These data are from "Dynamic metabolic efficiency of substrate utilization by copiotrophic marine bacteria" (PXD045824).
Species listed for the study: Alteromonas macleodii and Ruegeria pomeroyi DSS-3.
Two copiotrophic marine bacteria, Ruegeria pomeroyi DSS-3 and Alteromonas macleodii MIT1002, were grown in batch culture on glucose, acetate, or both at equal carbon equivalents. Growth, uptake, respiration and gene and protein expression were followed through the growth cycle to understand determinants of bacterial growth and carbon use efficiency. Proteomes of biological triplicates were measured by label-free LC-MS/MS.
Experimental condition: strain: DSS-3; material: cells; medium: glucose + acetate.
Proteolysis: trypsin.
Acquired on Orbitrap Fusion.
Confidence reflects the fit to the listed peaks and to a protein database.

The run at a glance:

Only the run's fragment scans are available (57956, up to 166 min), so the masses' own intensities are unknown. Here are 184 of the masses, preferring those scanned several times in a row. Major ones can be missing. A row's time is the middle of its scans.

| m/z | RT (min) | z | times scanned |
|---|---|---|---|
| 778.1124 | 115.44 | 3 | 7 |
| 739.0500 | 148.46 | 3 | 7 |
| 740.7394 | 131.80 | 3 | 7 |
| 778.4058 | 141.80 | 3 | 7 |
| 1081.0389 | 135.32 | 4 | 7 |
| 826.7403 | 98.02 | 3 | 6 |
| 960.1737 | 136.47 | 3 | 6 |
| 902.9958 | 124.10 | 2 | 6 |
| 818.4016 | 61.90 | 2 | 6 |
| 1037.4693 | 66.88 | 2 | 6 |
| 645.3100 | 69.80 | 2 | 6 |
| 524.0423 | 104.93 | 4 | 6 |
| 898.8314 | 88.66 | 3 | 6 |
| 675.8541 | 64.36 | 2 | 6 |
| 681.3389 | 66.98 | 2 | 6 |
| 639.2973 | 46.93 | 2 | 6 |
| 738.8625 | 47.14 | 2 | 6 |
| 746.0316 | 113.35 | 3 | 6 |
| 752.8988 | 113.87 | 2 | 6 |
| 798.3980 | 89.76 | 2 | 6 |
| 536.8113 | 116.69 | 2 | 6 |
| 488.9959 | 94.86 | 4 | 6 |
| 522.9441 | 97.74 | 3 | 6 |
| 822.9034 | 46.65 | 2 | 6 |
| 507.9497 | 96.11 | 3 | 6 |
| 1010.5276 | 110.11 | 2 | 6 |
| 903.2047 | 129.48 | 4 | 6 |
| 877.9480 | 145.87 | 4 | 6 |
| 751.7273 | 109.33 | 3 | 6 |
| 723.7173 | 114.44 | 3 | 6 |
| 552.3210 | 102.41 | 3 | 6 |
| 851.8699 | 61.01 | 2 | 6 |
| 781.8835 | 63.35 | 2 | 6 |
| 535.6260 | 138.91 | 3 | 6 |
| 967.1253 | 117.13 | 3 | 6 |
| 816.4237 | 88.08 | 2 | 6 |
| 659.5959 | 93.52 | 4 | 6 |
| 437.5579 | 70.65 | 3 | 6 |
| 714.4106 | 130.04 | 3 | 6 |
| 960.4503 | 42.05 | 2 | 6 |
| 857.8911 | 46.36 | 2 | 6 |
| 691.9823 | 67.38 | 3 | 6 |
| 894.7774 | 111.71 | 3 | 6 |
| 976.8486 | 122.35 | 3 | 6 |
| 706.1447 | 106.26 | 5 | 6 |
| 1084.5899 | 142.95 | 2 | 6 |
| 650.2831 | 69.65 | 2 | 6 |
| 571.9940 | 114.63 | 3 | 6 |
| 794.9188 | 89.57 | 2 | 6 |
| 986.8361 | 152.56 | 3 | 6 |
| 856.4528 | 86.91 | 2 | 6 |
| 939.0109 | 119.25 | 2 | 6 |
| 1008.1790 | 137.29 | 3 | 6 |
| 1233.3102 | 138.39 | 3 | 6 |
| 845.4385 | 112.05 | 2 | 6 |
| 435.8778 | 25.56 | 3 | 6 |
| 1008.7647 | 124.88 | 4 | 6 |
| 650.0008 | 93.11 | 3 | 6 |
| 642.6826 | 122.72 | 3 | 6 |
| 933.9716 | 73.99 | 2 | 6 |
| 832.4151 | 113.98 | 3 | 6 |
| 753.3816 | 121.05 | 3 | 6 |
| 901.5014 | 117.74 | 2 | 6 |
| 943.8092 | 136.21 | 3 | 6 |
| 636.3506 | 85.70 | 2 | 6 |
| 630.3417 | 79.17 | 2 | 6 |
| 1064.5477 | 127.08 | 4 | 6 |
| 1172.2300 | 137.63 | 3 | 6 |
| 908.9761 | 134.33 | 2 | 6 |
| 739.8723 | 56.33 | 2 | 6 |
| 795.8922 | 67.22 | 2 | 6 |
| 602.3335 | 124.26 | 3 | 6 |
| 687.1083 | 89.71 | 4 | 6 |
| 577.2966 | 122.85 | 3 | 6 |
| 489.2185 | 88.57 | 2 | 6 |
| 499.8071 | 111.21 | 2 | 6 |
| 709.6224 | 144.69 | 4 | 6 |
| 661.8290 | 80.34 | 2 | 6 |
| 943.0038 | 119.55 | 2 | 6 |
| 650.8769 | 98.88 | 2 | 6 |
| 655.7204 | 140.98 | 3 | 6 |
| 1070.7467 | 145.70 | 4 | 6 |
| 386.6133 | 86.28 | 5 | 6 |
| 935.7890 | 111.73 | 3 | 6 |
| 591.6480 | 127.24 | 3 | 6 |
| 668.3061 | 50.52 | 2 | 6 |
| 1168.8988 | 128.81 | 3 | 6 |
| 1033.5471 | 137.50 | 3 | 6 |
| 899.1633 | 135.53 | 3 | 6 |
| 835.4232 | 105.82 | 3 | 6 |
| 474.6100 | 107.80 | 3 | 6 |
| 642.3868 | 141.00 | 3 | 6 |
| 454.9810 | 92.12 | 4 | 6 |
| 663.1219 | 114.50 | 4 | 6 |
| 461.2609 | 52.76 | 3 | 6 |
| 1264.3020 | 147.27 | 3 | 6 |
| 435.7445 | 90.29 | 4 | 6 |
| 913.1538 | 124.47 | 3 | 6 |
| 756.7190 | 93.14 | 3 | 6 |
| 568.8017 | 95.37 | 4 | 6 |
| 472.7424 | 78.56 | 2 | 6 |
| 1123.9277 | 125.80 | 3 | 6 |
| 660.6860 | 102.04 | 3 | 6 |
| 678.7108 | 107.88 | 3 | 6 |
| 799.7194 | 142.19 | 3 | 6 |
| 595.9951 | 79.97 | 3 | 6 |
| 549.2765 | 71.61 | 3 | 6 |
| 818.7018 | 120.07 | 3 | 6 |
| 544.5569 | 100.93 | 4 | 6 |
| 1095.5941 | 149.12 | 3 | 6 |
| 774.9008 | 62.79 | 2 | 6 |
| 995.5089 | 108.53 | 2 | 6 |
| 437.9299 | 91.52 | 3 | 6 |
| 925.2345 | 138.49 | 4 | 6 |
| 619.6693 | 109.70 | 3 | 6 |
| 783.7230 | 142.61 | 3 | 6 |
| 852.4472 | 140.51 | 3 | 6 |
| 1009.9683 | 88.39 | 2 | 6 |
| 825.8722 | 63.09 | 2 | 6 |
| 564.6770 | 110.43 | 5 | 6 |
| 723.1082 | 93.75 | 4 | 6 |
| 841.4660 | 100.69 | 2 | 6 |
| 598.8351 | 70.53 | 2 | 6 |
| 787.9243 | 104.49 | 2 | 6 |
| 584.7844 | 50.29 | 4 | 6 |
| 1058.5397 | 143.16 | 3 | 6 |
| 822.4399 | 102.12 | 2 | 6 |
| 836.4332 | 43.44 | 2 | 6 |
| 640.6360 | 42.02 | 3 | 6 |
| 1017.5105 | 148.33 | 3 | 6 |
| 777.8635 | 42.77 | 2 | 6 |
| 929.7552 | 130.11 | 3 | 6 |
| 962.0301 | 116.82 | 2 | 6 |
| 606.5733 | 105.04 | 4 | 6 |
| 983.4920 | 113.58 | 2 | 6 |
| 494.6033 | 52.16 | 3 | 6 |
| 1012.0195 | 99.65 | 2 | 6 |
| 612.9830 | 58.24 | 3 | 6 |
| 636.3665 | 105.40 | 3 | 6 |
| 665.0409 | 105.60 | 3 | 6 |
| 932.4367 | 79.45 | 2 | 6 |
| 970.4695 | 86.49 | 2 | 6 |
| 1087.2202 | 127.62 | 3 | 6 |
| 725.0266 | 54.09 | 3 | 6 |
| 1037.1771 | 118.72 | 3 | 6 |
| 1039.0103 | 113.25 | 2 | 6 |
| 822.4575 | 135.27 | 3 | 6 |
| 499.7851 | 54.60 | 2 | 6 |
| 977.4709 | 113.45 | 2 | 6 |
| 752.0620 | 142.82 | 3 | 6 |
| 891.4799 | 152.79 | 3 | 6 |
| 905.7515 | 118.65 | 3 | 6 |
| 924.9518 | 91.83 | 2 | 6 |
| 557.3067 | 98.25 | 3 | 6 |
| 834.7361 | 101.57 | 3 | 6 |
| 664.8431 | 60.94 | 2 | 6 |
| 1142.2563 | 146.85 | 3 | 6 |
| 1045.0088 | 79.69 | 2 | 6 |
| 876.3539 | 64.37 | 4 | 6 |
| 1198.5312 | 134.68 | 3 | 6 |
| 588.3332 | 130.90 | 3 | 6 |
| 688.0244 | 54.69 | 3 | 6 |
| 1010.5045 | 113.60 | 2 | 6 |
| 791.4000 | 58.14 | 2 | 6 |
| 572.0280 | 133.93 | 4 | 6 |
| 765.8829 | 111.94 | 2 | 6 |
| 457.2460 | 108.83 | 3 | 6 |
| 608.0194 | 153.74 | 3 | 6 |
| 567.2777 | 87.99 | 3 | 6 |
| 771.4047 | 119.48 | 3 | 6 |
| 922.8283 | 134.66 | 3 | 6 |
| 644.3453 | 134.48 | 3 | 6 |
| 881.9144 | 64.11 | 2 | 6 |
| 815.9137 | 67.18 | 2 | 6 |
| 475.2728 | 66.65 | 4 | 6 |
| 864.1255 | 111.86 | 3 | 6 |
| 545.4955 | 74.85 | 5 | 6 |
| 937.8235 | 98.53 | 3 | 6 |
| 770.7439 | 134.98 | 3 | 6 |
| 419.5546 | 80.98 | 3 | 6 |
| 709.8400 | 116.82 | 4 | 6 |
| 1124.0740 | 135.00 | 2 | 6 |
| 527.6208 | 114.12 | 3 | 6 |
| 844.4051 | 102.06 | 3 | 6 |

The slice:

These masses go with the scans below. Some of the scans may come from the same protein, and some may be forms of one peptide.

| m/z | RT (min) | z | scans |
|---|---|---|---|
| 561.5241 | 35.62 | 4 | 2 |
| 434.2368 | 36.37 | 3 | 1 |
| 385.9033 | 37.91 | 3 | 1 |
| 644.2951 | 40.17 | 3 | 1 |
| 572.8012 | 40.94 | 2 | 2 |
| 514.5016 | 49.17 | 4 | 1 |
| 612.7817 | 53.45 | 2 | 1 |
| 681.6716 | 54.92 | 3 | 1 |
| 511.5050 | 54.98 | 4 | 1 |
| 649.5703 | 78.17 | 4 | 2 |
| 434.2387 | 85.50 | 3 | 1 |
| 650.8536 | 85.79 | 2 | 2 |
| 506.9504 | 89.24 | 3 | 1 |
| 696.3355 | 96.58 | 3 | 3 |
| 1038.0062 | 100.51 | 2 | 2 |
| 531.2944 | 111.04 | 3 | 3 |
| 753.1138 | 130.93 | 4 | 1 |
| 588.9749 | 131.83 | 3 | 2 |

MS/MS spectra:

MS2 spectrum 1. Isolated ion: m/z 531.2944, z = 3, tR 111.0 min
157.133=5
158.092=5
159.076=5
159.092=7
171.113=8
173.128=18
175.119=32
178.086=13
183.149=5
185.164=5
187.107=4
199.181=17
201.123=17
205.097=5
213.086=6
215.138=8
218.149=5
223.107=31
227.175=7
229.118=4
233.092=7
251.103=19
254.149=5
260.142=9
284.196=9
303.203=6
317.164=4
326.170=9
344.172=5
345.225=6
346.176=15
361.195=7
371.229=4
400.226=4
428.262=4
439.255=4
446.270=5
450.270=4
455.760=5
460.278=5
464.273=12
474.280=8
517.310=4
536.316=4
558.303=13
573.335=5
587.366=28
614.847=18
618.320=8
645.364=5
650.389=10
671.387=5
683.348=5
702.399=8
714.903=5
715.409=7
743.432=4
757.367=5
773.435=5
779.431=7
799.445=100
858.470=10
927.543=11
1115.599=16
Fragment annotation: 175.12 [y1 +R] | 361.20 [y2 +W] | 474.28 [y3 +I] | 587.37 [y4 +L] | 702.40 [y5 +D] | 799.45 [y6 +P] | 400.23 [y6^2+] | 927.54 [y7 +K] | 464.27 [y7^2+] | 1115.60 [y9 +GM] | 558.30 [y9^2+] | 614.85 [y10^2+ +I] | 671.39 [y11^2+ +I] | 714.90 [y12^2+ +S] | 251.10 [b2 +YS] | 158.09 [y1-NH3] | 344.17 [y2-NH3] | 455.76 [y7-NH3^2+] | 233.09 [b2-H2O] | 346.18 [b3-H2O] | 223.11 [a2] | 171.11 [internal IG] | 173.13 [internal SI-CO] | 199.18 [internal II-CO] | 201.12 [internal SI] | 213.09 [internal PD] | 227.18 [internal II] | 229.12 [internal DL] | 260.14 [internal MK] | 284.20 [internal IIG] | 317.16 [internal GMK] | 326.17 [internal PDL] | 371.23 [internal SIIG] | 439.26 [internal PDLI] | 159.09 [immonium W] | 715.41 [y12^2+ isotope]
Matches:
#1 YSIIGMKPDLIWR (99%)
Protein: Anthranilate synthase component 1 (trpE, Q5LRI2)

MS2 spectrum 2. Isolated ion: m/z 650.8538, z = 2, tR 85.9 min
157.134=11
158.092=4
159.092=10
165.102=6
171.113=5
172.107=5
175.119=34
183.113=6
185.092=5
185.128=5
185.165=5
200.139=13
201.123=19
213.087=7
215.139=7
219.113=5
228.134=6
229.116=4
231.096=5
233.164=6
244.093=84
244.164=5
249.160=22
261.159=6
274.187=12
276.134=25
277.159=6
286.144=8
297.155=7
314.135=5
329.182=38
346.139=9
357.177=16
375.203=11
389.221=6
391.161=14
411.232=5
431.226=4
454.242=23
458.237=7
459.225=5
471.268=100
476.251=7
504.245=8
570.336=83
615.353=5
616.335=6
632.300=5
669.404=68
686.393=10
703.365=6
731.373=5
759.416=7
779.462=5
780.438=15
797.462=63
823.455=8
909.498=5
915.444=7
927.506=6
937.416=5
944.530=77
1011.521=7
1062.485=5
Fragment annotation: 175.12 [y1 +R] | 471.27 [y4 +PAQ] | 570.34 [y5 +V] | 669.40 [y6 +V] | 797.46 [y7 +Q] | 944.53 [y8 +F] | 244.09 [b3 +AGD] | 357.18 [b4 +I] | 504.25 [b5 +F] | 632.30 [b6 +Q] | 731.37 [b7 +V] | 158.09 [y1-NH3] | 454.24 [y4-NH3] | 780.44 [y7-NH3] | 329.18 [a4] | 476.25 [a5] | 200.14 [internal QV-CO] | 201.12 [internal DI-CO] | 228.13 [internal QV] | 229.12 [internal DI] | 233.16 [internal IF-CO] | 261.16 [internal IF] | 276.13 [internal FQ] | 297.16 [internal PAQ] | 375.20 [internal FQV] | 389.22 [internal IFQ]
Matches:
#1 AGDIFQVVPAQR (99%)
Protein: Anthranilate synthase component 1 (trpE, Q5LRI2)

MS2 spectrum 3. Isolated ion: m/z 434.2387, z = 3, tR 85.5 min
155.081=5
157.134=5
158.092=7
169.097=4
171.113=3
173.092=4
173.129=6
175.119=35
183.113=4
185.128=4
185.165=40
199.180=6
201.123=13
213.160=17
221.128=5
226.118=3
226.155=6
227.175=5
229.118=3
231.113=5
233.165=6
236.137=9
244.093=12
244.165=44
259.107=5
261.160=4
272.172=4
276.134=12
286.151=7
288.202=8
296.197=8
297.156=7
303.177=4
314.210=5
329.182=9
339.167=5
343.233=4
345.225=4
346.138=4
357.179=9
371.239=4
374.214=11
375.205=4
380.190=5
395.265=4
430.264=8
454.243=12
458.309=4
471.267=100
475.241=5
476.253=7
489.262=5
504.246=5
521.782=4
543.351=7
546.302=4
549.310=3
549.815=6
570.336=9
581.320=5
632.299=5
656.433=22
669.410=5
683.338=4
Same neutral mass as scan 2, at another charge and at about the same time. Recurring here: scan 2's b3, b4, b5, b6, y1, y4, y5 and y6.
Fragment annotation: 175.12 [y1 +R] | 303.18 [y2 +Q] | 374.21 [y3 +A] | 471.27 [y4 +P] | 236.14 [y4^2+] | 570.34 [y5 +V] | 669.41 [y6 +V] | 244.09 [b3 +AGD] | 357.18 [b4 +I] | 504.25 [b5 +F] | 632.30 [b6 +Q] | 158.09 [y1-NH3] | 286.15 [y2-NH3] | 454.24 [y4-NH3] | 339.17 [b4-H2O] | 329.18 [a4] | 476.25 [a5] | 296.20 [internal VVP] | 297.16 [internal PAQ] | 375.21 [internal FQV]
Matches:
#1 AGDIFQVVPAQR (99%)
Protein: Anthranilate synthase component 1 (trpE, Q5LRI2)
Looks chimeric with: LVLLSVPK (2+), giving 213.16 [b2] | 244.17 [y2] | 343.23 [y3] | 430.26 [y4] | 543.35 [y5] | 656.43 [y6]

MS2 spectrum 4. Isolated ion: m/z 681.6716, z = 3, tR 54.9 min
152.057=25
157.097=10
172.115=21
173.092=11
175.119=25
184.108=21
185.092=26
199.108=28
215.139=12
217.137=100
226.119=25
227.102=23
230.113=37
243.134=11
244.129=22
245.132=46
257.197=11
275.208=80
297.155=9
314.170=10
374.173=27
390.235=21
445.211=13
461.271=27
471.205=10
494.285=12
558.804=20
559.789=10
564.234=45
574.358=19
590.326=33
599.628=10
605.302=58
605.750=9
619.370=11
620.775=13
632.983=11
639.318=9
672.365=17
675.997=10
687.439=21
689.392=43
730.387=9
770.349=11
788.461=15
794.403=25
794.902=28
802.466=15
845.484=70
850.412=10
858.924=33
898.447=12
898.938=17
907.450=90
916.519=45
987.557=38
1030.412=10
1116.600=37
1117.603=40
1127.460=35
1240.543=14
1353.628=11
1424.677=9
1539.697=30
Fragment annotation: 275.21 [y2 +KK] | 390.24 [y3 +D] | 461.27 [y4 +A] | 574.36 [y5 +L] | 687.44 [y6 +L] | 802.47 [y7 +D] | 558.80 [y10^2+ +NEA] | 672.37 [y12^2+ +RA] | 794.40 [y14^2+ +ED] | 858.92 [y15^2+ +E] | 907.45 [y16^2+ +P] | 605.30 [y16^3+] | 230.11 [b3 +GAT] | 257.20 [y2-H2O] | 850.41 [y15-NH3^2+] | 898.45 [y16-H2O^2+] | 898.94 [y16-NH3^2+] | 676.00 [precursor-NH3^3+] | 794.90 [y14^2+ isotope]
Matches:
#1 GATPEEDRANEADLLADKK (98%)
Protein: Anthranilate synthase component 1 (trpE, Q5LRI2)
Looks chimeric with: MLEAAGVVGKTER (2+), giving 175.12 [y1] | 245.13 [b2] | 374.17 [b3] | 445.21 [b4] | 590.33 [y5] | 689.39 [y6] | 788.46 [y7] | 845.48 [y8] | 916.52 [y9] | 987.56 [y10] | 1116.60 [y11]

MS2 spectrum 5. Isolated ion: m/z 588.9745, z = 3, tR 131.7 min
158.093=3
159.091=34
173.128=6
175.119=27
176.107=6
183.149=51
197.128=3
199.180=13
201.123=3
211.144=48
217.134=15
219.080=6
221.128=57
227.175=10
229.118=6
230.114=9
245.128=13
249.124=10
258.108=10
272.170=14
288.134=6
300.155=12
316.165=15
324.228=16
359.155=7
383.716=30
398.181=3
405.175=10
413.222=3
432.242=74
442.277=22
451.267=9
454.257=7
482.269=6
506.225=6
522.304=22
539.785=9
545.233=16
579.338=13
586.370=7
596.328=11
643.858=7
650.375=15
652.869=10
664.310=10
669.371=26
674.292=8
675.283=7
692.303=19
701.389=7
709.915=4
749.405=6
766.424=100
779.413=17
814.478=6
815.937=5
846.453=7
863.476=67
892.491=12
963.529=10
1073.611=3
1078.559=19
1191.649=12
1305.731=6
Fragment annotation: 175.12 [y1 +R] | 451.27 [y3 +LY] | 522.30 [y4 +A] | 669.37 [y5 +F] | 766.42 [y6 +P] | 383.72 [y6^2+] | 863.48 [y7 +P] | 432.24 [y7^2+] | 1073.61 [y9 +PL] | 288.13 [b2 +WT] | 545.23 [b4 +QE] | 692.30 [b5 +F] | 158.09 [y1-NH3] | 846.45 [y7-NH3] | 398.18 [b3-H2O] | 674.29 [b5-H2O] | 675.28 [b5-NH3] | 664.31 [a5] | 183.15 [internal PL-CO] | 211.14 [internal PL] | 217.13 [internal FP-CO] | 230.11 [internal TQ] | 245.13 [internal FP] | 258.11 [internal QE] | 316.17 [internal PFA] | 359.16 [internal TQE] | 405.18 [internal QEF] | 506.23 [internal TQEF] | 159.09 [immonium W]
Matches:
#1 WTQEFPLPPFALYR (99%)
Protein: Anthranilate synthase component 1 (trpE, Q5LRI2)
Looks chimeric with: TFPLLLDALEAHGLPR (3+), giving 249.12 [b2] | 272.17 [y2] | 442.28 [y4] | 579.34 [y5] | 650.38 [y6] | 779.41 [y7] | 963.53 [y9] | 1078.56 [y10] | 1191.65 [y11]

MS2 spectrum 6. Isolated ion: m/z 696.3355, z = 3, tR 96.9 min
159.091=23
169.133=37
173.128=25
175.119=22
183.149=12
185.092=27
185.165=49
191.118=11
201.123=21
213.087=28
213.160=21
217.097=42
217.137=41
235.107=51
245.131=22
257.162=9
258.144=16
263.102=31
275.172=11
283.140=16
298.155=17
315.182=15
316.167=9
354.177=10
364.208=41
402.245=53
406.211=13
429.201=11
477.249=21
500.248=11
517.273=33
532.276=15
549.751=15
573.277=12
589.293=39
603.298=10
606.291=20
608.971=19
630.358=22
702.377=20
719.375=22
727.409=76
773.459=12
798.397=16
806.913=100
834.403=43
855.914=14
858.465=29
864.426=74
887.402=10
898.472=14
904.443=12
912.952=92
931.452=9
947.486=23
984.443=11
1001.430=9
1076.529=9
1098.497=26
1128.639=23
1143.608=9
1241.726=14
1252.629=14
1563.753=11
Fragment annotation: 175.12 [y1 +R] | 402.25 [y3 +NL] | 517.27 [y4 +D] | 630.36 [y5 +L] | 727.41 [y6 +P] | 364.21 [y6^2+] | 898.47 [y8 +GN] | 1252.63 [y11 +PQE] | 806.91 [y14^2+ +GFR] | 864.43 [y15^2+ +D] | 912.95 [y16^2+ +P] | 608.97 [y16^3+] | 263.10 [b2 +FD] | 500.25 [y4-NH3] | 798.40 [y14-NH3^2+] | 855.91 [y15-NH3^2+] | 904.44 [y16-NH3^2+] | 235.11 [a2] | 185.09 [internal DP-CO] | 213.09 [internal DP] | 573.28 [internal PDGFR]
Matches:
#1 FDPDGFRPQEGNPLDNLR (99%)
Protein: Anthranilate synthase component 1 (trpE, Q5LRI2)

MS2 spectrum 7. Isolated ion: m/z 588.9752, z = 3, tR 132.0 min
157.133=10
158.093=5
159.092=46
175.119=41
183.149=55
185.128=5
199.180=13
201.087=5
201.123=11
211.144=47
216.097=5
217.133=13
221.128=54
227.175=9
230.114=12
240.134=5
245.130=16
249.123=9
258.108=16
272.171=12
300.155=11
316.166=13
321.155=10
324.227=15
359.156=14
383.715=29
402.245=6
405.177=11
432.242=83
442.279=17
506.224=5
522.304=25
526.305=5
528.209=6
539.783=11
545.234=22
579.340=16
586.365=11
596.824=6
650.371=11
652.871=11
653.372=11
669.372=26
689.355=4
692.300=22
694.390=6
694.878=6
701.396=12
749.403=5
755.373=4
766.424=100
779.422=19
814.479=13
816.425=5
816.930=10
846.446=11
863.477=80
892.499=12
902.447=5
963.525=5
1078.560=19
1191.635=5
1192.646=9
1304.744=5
Same precursor as scan 5 and at about the same time. Shared peaks include scan 5's b5, y1, y4, y5, y6, y6^2+, y7 and y7^2+.
Fragment annotation: 175.12 [y1 +R] | 522.30 [y4 +ALY] | 669.37 [y5 +F] | 766.42 [y6 +P] | 383.72 [y6^2+] | 863.48 [y7 +P] | 432.24 [y7^2+] | 545.23 [b4] | 692.30 [b5 +F] | 902.45 [b7 +PL] | 158.09 [y1-NH3] | 321.16 [y2-NH3] | 749.40 [y6-NH3] | 846.45 [y7-NH3] | 528.21 [b4-NH3] | 157.13 [internal AL-CO] | 183.15 [internal PL-CO] | 185.13 [internal AL] | 211.14 [internal PL] | 217.13 [internal FP-CO] | 230.11 [internal TQ] | 245.13 [internal FP] | 258.11 [internal QE] | 316.17 [internal PFA] | 359.16 [internal TQE] | 405.18 [internal QEF] | 506.22 [internal TQEF] | 526.31 [internal PPFAL] | 159.09 [immonium W]
Matches:
#1 WTQEFPLPPFALYR (99%)
Protein: Anthranilate synthase component 1 (trpE, Q5LRI2)
Looks chimeric with: TFPLLLDALEAHGLPR (3+), giving 249.12 [b2] | 272.17 [y2] | 442.28 [y4] | 579.34 [y5] | 650.37 [y6] | 892.50 [y8] | 1078.56 [y10]

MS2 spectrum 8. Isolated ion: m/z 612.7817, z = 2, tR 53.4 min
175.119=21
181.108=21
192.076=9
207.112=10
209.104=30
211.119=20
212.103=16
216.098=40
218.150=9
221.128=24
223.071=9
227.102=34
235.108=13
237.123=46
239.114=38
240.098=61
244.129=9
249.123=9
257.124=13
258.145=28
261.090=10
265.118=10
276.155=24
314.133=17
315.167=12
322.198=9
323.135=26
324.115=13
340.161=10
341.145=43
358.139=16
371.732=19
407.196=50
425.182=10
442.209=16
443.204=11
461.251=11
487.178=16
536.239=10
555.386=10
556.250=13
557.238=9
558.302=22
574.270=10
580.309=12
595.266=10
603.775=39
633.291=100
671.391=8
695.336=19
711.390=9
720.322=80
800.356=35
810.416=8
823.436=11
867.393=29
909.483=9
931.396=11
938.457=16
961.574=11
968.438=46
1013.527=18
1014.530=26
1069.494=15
Fragment annotation: 276.16 [y2 +EK] | 407.20 [y3 +M] | 536.24 [y4 +E] | 633.29 [y5 +P] | 720.32 [y6 +S] | 867.39 [y7 +F] | 968.44 [y8 +T] | 257.12 [b2 +QQ] | 258.15 [y2-H2O] | 239.11 [b2-H2O] | 240.10 [b2-NH3] | 340.16 [b3-H2O] | 341.15 [b3-NH3] | 800.36 [b7-H2O] | 931.40 [b8-H2O] | 603.78 [precursor-H2O^2+] | 207.11 [internal FS-CO] | 221.13 [internal TF-CO] | 227.10 [internal PE] | 235.11 [internal FS] | 249.12 [internal TF] | 261.09 [internal EM] | 314.13 [internal SPE]
Matches:
#1 QQTFSPEMEK (99%)
Protein: Replication protein (repA, Q5LKS5)

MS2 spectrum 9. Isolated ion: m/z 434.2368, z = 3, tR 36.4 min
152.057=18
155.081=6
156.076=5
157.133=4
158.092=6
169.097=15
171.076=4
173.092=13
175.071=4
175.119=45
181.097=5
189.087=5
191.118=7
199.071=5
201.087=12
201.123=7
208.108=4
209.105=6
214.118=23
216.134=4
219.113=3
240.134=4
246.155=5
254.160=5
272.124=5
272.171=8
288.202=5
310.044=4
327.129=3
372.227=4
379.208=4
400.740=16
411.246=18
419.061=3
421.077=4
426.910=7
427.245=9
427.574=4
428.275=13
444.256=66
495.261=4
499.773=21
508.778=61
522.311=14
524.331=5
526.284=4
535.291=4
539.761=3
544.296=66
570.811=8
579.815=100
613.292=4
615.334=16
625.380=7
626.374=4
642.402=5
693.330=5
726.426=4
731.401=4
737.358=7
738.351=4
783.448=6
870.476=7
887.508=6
Fragment annotation: 175.12 [y1 +R] | 428.28 [y3 +PR] | 642.40 [y5 +TL] | 372.23 [y6^2+ +T] | 400.74 [y7^2+ +G] | 887.51 [y8 +S] | 444.26 [y8^2+] | 508.78 [y9^2+ +E] | 544.30 [y10^2+ +A] | 579.82 [y11^2+ +A] | 615.33 [y12^2+ +A] | 214.12 [b3 +AAA] | 158.09 [y1-NH3] | 411.25 [y3-NH3] | 524.33 [y4-NH3] | 625.38 [y5-NH3] | 726.43 [y6-NH3] | 783.45 [y7-NH3] | 870.48 [y8-NH3] | 499.77 [y9-H2O^2+] | 535.29 [y10-H2O^2+] | 570.81 [y11-H2O^2+] | 173.09 [internal AE-CO] | 201.09 [internal AE] | 254.16 [internal PR] | 272.12 [internal AAE]
Matches:
#1 AAAAESGTTLPRR (99%)
Protein: Replication protein (repA, Q5LKS5)

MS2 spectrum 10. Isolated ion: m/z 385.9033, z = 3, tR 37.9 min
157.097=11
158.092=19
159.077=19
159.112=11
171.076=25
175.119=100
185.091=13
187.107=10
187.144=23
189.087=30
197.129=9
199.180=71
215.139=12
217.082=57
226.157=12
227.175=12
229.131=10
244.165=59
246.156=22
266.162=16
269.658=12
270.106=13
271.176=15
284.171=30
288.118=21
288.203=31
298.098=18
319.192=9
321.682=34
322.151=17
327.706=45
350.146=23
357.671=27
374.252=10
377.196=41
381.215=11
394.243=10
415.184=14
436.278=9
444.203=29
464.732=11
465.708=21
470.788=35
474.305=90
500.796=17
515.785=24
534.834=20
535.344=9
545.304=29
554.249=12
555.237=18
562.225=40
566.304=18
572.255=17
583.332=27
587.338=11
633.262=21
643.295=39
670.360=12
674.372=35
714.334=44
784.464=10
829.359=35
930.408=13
Fragment annotation: 175.12 [y1 +R] | 288.20 [y2 +L] | 474.31 [y4 +SV] | 784.46 [y7 +PNV] | 470.79 [y8^2+ +R] | 534.83 [y9^2+ +K] | 583.33 [b5] | 158.09 [y1-NH3] | 271.18 [y2-NH3] | 566.30 [b5-NH3]
Matches:
#1 SKRPNVSVLR (99%)
Protein: ABC transporter, ATP-binding/permease protein (SPO1995, Q5LRX6)
Looks chimeric with: LLTDAAQC(cam)HK (3+), giving 227.18 [b2] | 284.17 [y2] | 444.20 [y3] | 643.30 [y5] | 714.33 [y6] | 829.36 [y7] | 930.41 [y8]

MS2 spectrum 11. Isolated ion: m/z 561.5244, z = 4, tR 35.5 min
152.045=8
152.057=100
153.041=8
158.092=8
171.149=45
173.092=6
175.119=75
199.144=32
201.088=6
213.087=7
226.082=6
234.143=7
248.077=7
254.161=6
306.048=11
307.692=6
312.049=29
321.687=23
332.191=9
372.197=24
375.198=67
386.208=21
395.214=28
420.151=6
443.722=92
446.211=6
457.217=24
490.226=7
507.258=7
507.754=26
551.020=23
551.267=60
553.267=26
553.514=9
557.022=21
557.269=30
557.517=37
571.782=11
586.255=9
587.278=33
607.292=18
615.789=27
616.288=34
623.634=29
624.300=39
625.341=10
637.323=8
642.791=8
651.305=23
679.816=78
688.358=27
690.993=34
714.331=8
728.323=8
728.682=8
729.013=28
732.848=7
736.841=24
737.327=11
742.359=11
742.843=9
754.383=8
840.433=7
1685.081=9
Fragment annotation: 175.12 [y1 +R] | 375.20 [y3 +AE] | 490.23 [y4 +D] | 587.28 [y5 +P] | 372.20 [y6^2+ +R] | 507.75 [y9^2+ +AAE] | 551.27 [y10^2+ +S] | 615.79 [y11^2+ +E] | 651.31 [y12^2+ +A] | 679.82 [y13^2+ +G] | 736.84 [y14^2+ +N] | 321.69 [b5^2+] | 386.21 [b6^2+ +E] | 507.26 [b9^2+ +NGA] | 571.78 [b10^2+ +E] | 623.63 [b17^3+] | 158.09 [y1-NH3] | 642.79 [y12-NH3^2+] | 728.32 [y14-NH3^2+] | 625.34 [b5-NH3] | 754.38 [b6-NH3] | 557.02 [precursor-H2O^4+] | 557.27 [precursor-NH3^4+] | 173.09 [internal AE-CO] | 201.09 [internal AE] | 213.09 [internal PD] | 254.16 [internal RP] | 557.52 [precursor-NH3^4+ isotope] | 616.29 [y11^2+ isotope]
Matches:
#1 RRVTEENGAESAAERPDAER (99%)
Protein: ABC transporter, ATP-binding/permease protein (SPO1995, Q5LRX6)

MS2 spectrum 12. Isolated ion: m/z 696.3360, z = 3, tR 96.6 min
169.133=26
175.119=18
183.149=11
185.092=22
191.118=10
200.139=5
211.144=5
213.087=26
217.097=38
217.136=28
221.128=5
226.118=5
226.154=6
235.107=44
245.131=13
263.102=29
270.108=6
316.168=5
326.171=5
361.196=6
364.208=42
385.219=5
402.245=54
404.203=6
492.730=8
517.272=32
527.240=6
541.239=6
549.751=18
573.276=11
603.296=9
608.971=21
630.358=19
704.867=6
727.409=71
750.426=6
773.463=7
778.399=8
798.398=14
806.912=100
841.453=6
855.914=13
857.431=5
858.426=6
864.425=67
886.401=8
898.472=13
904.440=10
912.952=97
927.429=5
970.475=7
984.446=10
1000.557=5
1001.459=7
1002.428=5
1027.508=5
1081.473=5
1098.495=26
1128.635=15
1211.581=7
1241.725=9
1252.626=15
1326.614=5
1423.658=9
Same precursor as scan 6 and at about the same time. Recurring here: scan 6's y6, y6^2+, y8, y11, y14^2+, y15^2+, y16^2+ and y16^3+.
Fragment annotation: 175.12 [y1 +R] | 402.25 [y3 +NL] | 517.27 [y4 +D] | 630.36 [y5 +L] | 727.41 [y6 +P] | 364.21 [y6^2+] | 841.45 [y7 +N] | 898.47 [y8 +G] | 1027.51 [y9 +E] | 1252.63 [y11 +PQ] | 704.87 [y12^2+ +R] | 778.40 [y13^2+ +F] | 806.91 [y14^2+ +G] | 864.43 [y15^2+ +D] | 912.95 [y16^2+ +P] | 608.97 [y16^3+] | 263.10 [b2 +FD] | 385.22 [y3-NH3] | 798.40 [y14-NH3^2+] | 855.91 [y15-NH3^2+] | 904.44 [y16-NH3^2+] | 235.11 [a2] | 183.15 [internal PL-CO] | 185.09 [internal DP-CO] | 211.14 [internal PL] | 213.09 [internal DP] | 226.12 [internal PQ] | 270.11 [internal PDG] | 326.17 [internal PLD] | 361.20 [internal GFR] | 573.28 [internal PDGFR]
Matches:
#1 FDPDGFRPQEGNPLDNLR (99%)
Protein: Anthranilate synthase component 1 (trpE, Q5LRI2)

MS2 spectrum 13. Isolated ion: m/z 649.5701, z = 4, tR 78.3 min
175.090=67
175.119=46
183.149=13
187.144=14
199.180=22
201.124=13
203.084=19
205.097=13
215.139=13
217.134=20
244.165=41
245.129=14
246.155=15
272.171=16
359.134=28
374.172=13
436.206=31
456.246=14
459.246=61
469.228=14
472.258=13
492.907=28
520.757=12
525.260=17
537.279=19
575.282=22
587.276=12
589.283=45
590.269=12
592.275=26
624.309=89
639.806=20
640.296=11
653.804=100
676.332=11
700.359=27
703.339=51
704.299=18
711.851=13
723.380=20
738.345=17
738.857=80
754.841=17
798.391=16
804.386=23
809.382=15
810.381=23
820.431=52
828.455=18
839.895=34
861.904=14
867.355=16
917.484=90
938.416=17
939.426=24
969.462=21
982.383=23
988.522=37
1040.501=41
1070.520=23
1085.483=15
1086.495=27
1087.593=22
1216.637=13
Fragment annotation: 175.12 [y1 +R] | 537.28 [y4 +NFT] | 624.31 [y5 +S] | 723.38 [y6 +V] | 820.43 [y7 +P] | 917.48 [y8 +P] | 459.25 [y8^2+] | 988.52 [y9 +A] | 1087.59 [y10 +V] | 1216.64 [y11 +E] | 798.39 [y22^3+] | 203.08 [b2 +AM] | 754.84 [b14^2+] | 804.39 [b15^2+ +V] | 839.90 [b16^2+ +A] | 175.09 [a2]
Matches:
#1 AMPAETRDLGEAHEVAPPVSNFTR (90%)
Protein: Anthranilate synthase component 1 (trpE, Q5LRI2)
Looks chimeric with: LPFEAAEYEAR (2+), giving 246.16 [y2] | 738.35 [y6] | 809.38 [y7] | 938.42 [y8] | 1085.48 [y9]

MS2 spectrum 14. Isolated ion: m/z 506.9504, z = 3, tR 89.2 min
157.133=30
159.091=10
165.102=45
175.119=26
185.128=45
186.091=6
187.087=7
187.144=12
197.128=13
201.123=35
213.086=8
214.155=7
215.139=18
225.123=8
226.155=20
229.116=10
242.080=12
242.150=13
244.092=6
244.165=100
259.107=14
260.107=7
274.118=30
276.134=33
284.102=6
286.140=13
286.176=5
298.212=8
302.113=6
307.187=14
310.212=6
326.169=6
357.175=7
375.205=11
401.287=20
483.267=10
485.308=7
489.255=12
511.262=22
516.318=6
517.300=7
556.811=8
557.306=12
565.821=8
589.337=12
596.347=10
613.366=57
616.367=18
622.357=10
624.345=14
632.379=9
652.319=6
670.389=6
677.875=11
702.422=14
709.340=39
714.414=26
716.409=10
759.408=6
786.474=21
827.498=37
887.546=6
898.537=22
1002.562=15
Fragment annotation: 244.17 [y2 +PK] | 375.21 [y3 +M] | 589.34 [y5 +TL] | 702.42 [y6 +L] | 1002.56 [y9 +DGK] | 622.36 [y11^2+ +LQ] | 276.13 [b2 +FQ] | 226.16 [y2-H2O] | 556.81 [y10-H2O^2+] | 557.31 [y10-NH3^2+] | 259.11 [b2-NH3] | 357.18 [internal LQD]
Matches:
#1 FQLQDGKLTLMPK (99%)
Protein: ABC transporter, ATP-binding/permease protein (SPO1995, Q5LRX6)
Looks chimeric with: RPQELPYFGPLAK (3+), giving 485.31 [y5] | 511.26 [b4] | 624.35 [b5] | 632.38 [y6]

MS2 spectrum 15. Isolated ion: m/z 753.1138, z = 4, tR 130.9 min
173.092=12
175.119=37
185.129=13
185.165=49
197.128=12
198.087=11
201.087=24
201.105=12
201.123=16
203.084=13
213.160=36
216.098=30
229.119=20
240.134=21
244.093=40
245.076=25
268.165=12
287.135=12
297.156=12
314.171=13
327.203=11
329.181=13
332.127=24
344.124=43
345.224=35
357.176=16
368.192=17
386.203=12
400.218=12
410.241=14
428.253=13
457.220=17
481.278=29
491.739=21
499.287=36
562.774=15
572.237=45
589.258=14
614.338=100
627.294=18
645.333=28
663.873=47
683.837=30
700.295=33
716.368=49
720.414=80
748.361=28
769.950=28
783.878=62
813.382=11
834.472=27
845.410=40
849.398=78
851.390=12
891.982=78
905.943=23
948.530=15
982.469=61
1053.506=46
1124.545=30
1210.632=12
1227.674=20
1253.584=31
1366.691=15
Fragment annotation: no ion series assigned
Matches: no peptide assigned

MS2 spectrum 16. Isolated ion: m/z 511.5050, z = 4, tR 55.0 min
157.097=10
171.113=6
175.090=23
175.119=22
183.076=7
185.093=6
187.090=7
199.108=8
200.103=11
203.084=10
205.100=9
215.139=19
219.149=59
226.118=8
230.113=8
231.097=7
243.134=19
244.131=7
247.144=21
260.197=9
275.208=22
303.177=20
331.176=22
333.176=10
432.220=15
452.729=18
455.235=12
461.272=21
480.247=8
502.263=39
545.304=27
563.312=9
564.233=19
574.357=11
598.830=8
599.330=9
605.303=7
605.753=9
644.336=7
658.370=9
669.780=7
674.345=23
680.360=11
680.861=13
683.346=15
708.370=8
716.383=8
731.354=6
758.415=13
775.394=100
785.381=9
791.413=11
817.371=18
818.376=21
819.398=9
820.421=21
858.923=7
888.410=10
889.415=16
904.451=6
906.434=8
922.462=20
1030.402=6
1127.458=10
Same neutral mass as scan 4, at another charge and at about the same time. Shared peaks include scan 4's b3, y2, y4, y5, y15^2+ and y16^3+.
Fragment annotation: 275.21 [y2 +KK] | 461.27 [y4 +AD] | 574.36 [y5 +L] | 858.92 [y15^2+] | 605.30 [y16^3+ +P] | 230.11 [b3 +GAT] | 669.78 [b13-H2O^2+]
Matches:
#1 GATPEEDRANEADLLADKK (90%)
Protein: Anthranilate synthase component 1 (trpE, Q5LRI2)

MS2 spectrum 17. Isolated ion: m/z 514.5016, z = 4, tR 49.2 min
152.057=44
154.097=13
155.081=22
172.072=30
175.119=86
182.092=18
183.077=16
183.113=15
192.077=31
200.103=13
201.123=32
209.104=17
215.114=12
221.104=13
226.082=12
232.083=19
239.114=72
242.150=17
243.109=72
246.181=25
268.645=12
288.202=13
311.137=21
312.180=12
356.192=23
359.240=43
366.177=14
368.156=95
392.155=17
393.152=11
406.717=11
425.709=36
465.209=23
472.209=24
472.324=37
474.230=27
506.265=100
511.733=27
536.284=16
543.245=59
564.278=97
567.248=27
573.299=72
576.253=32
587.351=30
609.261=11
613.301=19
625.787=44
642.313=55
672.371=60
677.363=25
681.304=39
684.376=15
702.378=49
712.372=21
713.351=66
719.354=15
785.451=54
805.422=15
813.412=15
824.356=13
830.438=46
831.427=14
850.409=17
Fragment annotation: 175.12 [y1 +R] | 312.18 [y2 +H] | 472.21 [y3 +C(cam)] | 543.25 [y4 +A] | 642.31 [y5 +V] | 713.35 [y6 +A] | 850.41 [y7 +H] | 425.71 [y7^2+] | 511.73 [y9^2+ +GD] | 576.25 [y10^2+ +E] | 625.79 [y11^2+ +V] | 239.11 [b2 +TH] | 368.16 [b3 +E] | 465.21 [b4 +P] | 564.28 [b5 +V] | 677.36 [b6 +L] | 805.42 [b7 +Q] | 567.25 [y10-H2O^2+] | 681.30 [y12-NH3^2+] | 221.10 [b2-H2O] | 536.28 [a5] | 209.10 [internal HA] | 242.15 [internal LQ]
Matches:
#1 THEPVLQVEGDHAVAC(cam)HR (99%)
Protein: Oligopeptide ABC transporter, ATP-binding protein (SPO0702, Q5LVJ9)
Looks chimeric with: NGALVVSPDR (2+), giving 172.07 [b2] | 243.11 [b3] | 356.19 [b4] | 474.23 [y4] | 573.30 [y5] | 672.37 [y6] | 785.45 [y7]

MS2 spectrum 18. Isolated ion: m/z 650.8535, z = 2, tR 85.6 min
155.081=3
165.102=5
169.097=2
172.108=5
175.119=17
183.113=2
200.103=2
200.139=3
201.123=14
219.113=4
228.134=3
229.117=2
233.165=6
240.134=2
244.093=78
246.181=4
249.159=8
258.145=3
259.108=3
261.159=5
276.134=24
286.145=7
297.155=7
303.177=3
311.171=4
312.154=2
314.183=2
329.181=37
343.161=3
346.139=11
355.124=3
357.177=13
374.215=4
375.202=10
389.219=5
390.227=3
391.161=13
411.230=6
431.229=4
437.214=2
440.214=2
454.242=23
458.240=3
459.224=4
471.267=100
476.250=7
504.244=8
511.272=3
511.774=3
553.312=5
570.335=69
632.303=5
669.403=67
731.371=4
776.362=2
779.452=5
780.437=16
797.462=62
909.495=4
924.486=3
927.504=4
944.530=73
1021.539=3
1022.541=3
Same precursor as scan 2 and at about the same time. The peaks in common include scan 2's b6, b7, y1, y4, y5, y6, y7 and y8.
Fragment annotation: 175.12 [y1 +R] | 303.18 [y2 +Q] | 374.22 [y3 +A] | 471.27 [y4 +P] | 570.34 [y5 +V] | 669.40 [y6 +V] | 797.46 [y7 +Q] | 944.53 [y8 +F] | 244.09 [b3 +AGD] | 357.18 [b4 +I] | 504.24 [b5 +F] | 632.30 [b6 +Q] | 731.37 [b7 +V] | 454.24 [y4-NH3] | 553.31 [y5-NH3] | 780.44 [y7-NH3] | 329.18 [a4] | 476.25 [a5] | 169.10 [internal PA] | 172.11 [internal AQ-CO] | 200.10 [internal AQ] | 200.14 [internal QV-CO] | 201.12 [internal DI-CO] | 228.13 [internal QV] | 229.12 [internal DI] | 233.17 [internal IF-CO] | 261.16 [internal IF] | 276.13 [internal FQ] | 297.16 [internal PAQ] | 375.20 [internal FQV] | 389.22 [internal IFQ]
Matches:
#1 AGDIFQVVPAQR (99%)
Protein: Anthranilate synthase component 1 (trpE, Q5LRI2)

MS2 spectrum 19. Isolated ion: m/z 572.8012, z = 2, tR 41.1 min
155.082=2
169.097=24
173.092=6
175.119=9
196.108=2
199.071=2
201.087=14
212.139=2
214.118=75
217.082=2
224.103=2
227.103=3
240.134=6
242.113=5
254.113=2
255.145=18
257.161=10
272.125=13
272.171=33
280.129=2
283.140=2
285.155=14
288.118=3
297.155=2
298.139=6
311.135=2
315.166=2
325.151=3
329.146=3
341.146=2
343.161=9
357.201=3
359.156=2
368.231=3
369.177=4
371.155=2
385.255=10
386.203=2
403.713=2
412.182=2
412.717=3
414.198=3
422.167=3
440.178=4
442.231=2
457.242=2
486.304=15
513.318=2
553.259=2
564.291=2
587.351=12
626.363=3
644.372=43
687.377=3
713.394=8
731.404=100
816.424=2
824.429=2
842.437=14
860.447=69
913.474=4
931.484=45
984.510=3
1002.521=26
Against scan 9, the neutral mass is about 156.10 Da lighter. The peaks in common include scan 9's b3 and y1. Shifted by that mass: that scan's y3 to 272.17 (y2 here), y5 to 486.30 (y4 here), y8 to 731.40 (y7 here).
Fragment annotation: 175.12 [y1 +R] | 272.17 [y2 +P] | 385.26 [y3 +L] | 486.30 [y4 +T] | 587.35 [y5 +T] | 644.37 [y6 +G] | 731.40 [y7 +S] | 860.45 [y8 +E] | 931.48 [y9 +A] | 1002.52 [y10 +A] | 214.12 [b3 +AAA] | 285.16 [b4 +A] | 414.20 [b5 +E] | 255.15 [y2-NH3] | 368.23 [y3-NH3] | 626.36 [y6-H2O] | 713.39 [y7-H2O] | 357.20 [y7-H2O^2+] | 842.44 [y8-H2O] | 913.47 [y9-H2O] | 457.24 [y9-H2O^2+] | 984.51 [y10-H2O] | 196.11 [b3-H2O] | 257.16 [a4] | 386.20 [a5] | 564.29 [precursor-NH3^2+] | 173.09 [internal AE-CO] | 199.07 [internal ES-H2O] | 201.09 [internal AE] | 217.08 [internal ES] | 254.11 [internal AAE-H2O] | 272.13 [internal AAE] | 288.12 [internal AES] | 343.16 [internal AAAE] | 359.16 [internal AAES]
Matches:
#1 AAAAESGTTLPR (99%)
Protein: Replication protein (repA, Q5LKS5)

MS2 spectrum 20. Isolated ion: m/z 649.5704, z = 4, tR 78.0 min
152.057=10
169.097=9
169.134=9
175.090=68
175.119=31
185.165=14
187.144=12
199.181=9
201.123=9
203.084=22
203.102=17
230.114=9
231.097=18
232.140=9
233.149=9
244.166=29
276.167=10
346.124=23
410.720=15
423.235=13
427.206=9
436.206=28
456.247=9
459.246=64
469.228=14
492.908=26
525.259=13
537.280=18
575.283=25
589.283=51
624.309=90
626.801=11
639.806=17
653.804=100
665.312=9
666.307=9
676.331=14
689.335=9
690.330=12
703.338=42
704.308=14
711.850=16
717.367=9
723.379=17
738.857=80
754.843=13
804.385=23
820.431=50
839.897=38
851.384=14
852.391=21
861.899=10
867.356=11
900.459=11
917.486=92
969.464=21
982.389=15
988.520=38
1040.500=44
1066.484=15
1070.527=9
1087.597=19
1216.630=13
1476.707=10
Same precursor as scan 13 and at about the same time. Shared peaks include that scan's y5, y6, y7, y8, y8^2+, y9, y10 and y11.
Fragment annotation: 175.12 [y1 +R] | 276.17 [y2 +T] | 423.24 [y3 +F] | 537.28 [y4 +N] | 624.31 [y5 +S] | 723.38 [y6 +V] | 820.43 [y7 +P] | 410.72 [y7^2+] | 917.49 [y8 +P] | 459.25 [y8^2+] | 988.52 [y9 +A] | 1087.60 [y10 +V] | 1216.63 [y11 +E] | 203.08 [b2 +AM] | 690.33 [b13^2+] | 754.84 [b14^2+ +E] | 804.39 [b15^2+ +V] | 839.90 [b16^2+ +A] | 900.46 [y8-NH3] | 175.09 [a2] | 169.10 [internal PA] | 203.10 [internal ET-CO] | 231.10 [internal ET]
Matches:
#1 AMPAETRDLGEAHEVAPPVSNFTR (99%)
Protein: Anthranilate synthase component 1 (trpE, Q5LRI2)

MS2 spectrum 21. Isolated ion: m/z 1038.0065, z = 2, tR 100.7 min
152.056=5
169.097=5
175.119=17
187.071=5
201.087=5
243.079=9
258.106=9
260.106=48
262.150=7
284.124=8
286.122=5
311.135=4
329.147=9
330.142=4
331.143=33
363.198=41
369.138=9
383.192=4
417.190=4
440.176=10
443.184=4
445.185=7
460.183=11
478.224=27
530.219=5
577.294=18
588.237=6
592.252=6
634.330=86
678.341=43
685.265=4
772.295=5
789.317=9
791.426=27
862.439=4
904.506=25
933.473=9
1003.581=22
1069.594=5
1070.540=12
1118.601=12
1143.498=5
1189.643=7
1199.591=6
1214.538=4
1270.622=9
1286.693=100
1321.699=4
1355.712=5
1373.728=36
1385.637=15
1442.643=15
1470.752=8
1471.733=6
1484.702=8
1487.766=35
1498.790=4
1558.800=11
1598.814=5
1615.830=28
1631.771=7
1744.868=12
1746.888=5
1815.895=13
Fragment annotation: 175.12 [y1 +R] | 262.15 [y2 +S] | 363.20 [y3 +T] | 478.22 [y4 +D] | 577.29 [y5 +V] | 678.34 [y6 +T] | 791.43 [y7 +L] | 904.51 [y8 +L] | 1003.58 [y9 +V] | 1118.60 [y10 +D] | 1189.64 [y11 +A] | 1286.69 [y12 +P] | 1373.73 [y13 +S] | 1487.77 [y14 +N] | 1558.80 [y15 +A] | 1615.83 [y16 +G] | 1744.87 [y17 +E] | 1815.90 [y18 +A] | 260.11 [b2 +MQ] | 331.14 [b3 +A] | 460.18 [b4 +E] | 588.24 [b6 +GA] | 789.32 [b8 +NS] | 1355.71 [y13-H2O] | 1470.75 [y14-NH3] | 1598.81 [y16-NH3] | 243.08 [b2-NH3] | 685.27 [b7-NH3] | 772.30 [b8-NH3] | 169.10 [internal PA] | 187.07 [internal EG] | 201.09 [internal AE] | 258.11 [internal AEG] | 284.12 [internal PAD] | 311.14 [internal QAE-H2O] | 329.15 [internal QAE] | 330.14 [internal GANS] | 383.19 [internal PADV]
Matches:
#1 MQAEGANSPADVLLTVDTSR (99%)
Protein: Ferric iron ABC transporter, periplasmic ferric iron-binding protein (SPO3287, Q5LNC5)
Looks chimeric with: GGVC(cam)AFVDAEHALDPQYAR (2+), giving 445.19 [b5] | 592.25 [b6] | 634.33 [y5] | 862.44 [y7] | 933.47 [y8] | 1070.54 [y9] | 1270.62 [y11] | 1385.64 [y12] | 1442.64 [b14] | 1484.70 [y13] | 1631.77 [y14]

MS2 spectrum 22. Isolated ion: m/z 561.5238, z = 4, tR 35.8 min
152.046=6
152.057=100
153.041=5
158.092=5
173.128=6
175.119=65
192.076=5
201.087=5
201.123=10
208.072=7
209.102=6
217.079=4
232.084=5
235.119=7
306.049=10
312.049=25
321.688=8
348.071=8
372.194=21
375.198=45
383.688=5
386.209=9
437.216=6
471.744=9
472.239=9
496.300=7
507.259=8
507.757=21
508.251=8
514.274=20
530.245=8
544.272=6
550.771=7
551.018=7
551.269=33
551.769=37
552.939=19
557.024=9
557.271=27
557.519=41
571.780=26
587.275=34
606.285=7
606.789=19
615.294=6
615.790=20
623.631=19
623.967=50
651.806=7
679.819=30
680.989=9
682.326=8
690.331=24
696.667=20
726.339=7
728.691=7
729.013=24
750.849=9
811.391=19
The same precursor as scan 11 and at about the same time. Recurring here: scan 11's y1, y3, y5, y6^2+, y9^2+, y10^2+, y11^2+ and y13^2+.
Fragment annotation: 175.12 [y1 +R] | 375.20 [y3 +AE] | 587.28 [y5 +PD] | 372.19 [y6^2+ +R] | 472.24 [y8^2+ +AE] | 507.76 [y9^2+ +A] | 551.27 [y10^2+ +S] | 615.79 [y11^2+ +E] | 679.82 [y13^2+ +GA] | 321.69 [b5^2+] | 386.21 [b6^2+ +E] | 471.74 [b8^2+ +NG] | 507.26 [b9^2+ +A] | 571.78 [b10^2+ +E] | 615.29 [b11^2+ +S] | 750.85 [b14^2+ +AAE] | 552.94 [b15^3+ +R] | 623.63 [b17^3+ +PD] | 690.33 [b19^3+ +AE] | 158.09 [y1-NH3] | 726.34 [y6-NH3] | 496.30 [b4-NH3] | 606.29 [b11-H2O^2+] | 606.79 [b11-NH3^2+] | 557.02 [precursor-H2O^4+] | 557.27 [precursor-NH3^4+] | 173.13 [internal VT-CO] | 201.09 [internal AE] | 201.12 [internal VT] | 551.77 [y10^2+ isotope] | 557.52 [precursor-NH3^4+ isotope]
Matches:
#1 RRVTEENGAESAAERPDAER (99%)
Protein: ABC transporter, ATP-binding/permease protein (SPO1995, Q5LRX6)

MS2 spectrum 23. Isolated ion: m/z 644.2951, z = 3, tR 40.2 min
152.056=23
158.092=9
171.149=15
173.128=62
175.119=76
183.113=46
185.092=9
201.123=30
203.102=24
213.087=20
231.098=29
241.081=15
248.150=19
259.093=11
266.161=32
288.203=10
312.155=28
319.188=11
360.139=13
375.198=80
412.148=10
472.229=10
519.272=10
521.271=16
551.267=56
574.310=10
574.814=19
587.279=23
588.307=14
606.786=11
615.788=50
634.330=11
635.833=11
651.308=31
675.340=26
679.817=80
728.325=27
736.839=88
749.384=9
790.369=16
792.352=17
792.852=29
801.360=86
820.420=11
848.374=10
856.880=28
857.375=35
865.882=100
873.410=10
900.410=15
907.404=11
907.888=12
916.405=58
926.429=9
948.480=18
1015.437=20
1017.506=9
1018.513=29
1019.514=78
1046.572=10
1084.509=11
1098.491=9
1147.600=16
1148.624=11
Relative to scan 22, this peptide measures about 312.20 Da lighter. Shared peaks include that scan's y1, y3, y5, y8^2+, y10^2+, y11^2+ and y13^2+.
Fragment annotation: 175.12 [y1 +R] | 375.20 [y3 +AE] | 587.28 [y5 +PD] | 472.23 [y8^2+ +AER] | 551.27 [y10^2+ +SA] | 615.79 [y11^2+ +E] | 651.31 [y12^2+ +A] | 679.82 [y13^2+ +G] | 736.84 [y14^2+ +N] | 801.36 [y15^2+ +E] | 865.88 [y16^2+ +E] | 916.41 [y17^2+ +T] | 201.12 [b2 +VT] | 158.09 [y1-NH3] | 926.43 [y8-NH3] | 1084.51 [y10-NH3] | 606.79 [y11-H2O^2+] | 728.33 [y14-NH3^2+] | 792.35 [y15-H2O^2+] | 792.85 [y15-NH3^2+] | 856.88 [y16-H2O^2+] | 857.38 [y16-NH3^2+] | 907.40 [y17-H2O^2+] | 907.89 [y17-NH3^2+] | 183.11 [b2-H2O] | 312.16 [b3-H2O] | 173.13 [a2] | 185.09 [internal PD-CO] | 203.10 [internal TE-CO] | 213.09 [internal PD] | 231.10 [internal TE] | 241.08 [internal EE-H2O] | 259.09 [internal EE] | 360.14 [internal TEE]
Matches:
#1 VTEENGAESAAERPDAER (99%)
Protein: ABC transporter, ATP-binding/permease protein (SPO1995, Q5LRX6)

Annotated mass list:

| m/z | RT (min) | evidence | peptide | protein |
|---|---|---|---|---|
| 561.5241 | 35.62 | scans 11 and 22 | RRVTEENGAESAAERPDAER | ABC transporter, ATP-binding/permease protein (Q5LRX6) |
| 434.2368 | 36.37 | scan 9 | AAAAESGTTLPRR | repA |
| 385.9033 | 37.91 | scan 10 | SKRPNVSVLR | ABC transporter, ATP-binding/permease protein (Q5LRX6) |
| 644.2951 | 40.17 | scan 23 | VTEENGAESAAERPDAER | ABC transporter, ATP-binding/permease protein (Q5LRX6) |
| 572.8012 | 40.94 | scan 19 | AAAAESGTTLPR | repA |
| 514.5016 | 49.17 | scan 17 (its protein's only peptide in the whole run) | THEPVLQVEGDHAVAC(cam)HR | Oligopeptide ABC transporter, ATP-binding protein (Q5LVJ9) (rests on one peptide) |
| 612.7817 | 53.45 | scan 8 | QQTFSPEMEK | repA |
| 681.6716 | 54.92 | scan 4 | GATPEEDRANEADLLADKK | trpE |
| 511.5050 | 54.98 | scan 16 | GATPEEDRANEADLLADKK | trpE |
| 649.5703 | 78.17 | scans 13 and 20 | AMPAETRDLGEAHEVAPPVSNFTR | trpE |
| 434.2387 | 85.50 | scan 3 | AGDIFQVVPAQR | trpE |
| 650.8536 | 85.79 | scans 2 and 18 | AGDIFQVVPAQR | trpE |
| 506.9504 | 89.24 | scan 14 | FQLQDGKLTLMPK | ABC transporter, ATP-binding/permease protein (Q5LRX6) |
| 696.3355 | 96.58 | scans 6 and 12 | FDPDGFRPQEGNPLDNLR | trpE |
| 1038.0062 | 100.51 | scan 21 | MQAEGANSPADVLLTVDTSR | Ferric iron ABC transporter, periplasmic ferric iron-binding protein (Q5LNC5) |
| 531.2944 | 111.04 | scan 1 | YSIIGMKPDLIWR | trpE |
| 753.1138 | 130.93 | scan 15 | no label | - |
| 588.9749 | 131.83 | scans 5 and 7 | WTQEFPLPPFALYR | trpE |

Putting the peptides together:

- Scans 1, 2, 3, 4, 5, 6, 7, 12, 13, 16, 18 and 20: 6 peptides of Anthranilate synthase component 1 (trpE, Q5LRI2). These scans cover residues 62-74, 88-105, 207-230, 246-271 and 320-338 of its 503 residues.
- Scans 8, 9 and 19: 3 peptides of Replication protein (repA, Q5LKS5). These scans cover residues 23-32 and 184-196 of its 435 residues.
- Scans 10, 11, 14, 22 and 23: 4 peptides of ABC transporter, ATP-binding/permease protein (SPO1995, Q5LRX6). These scans cover residues 541-553 and 559-588 of its 601 residues.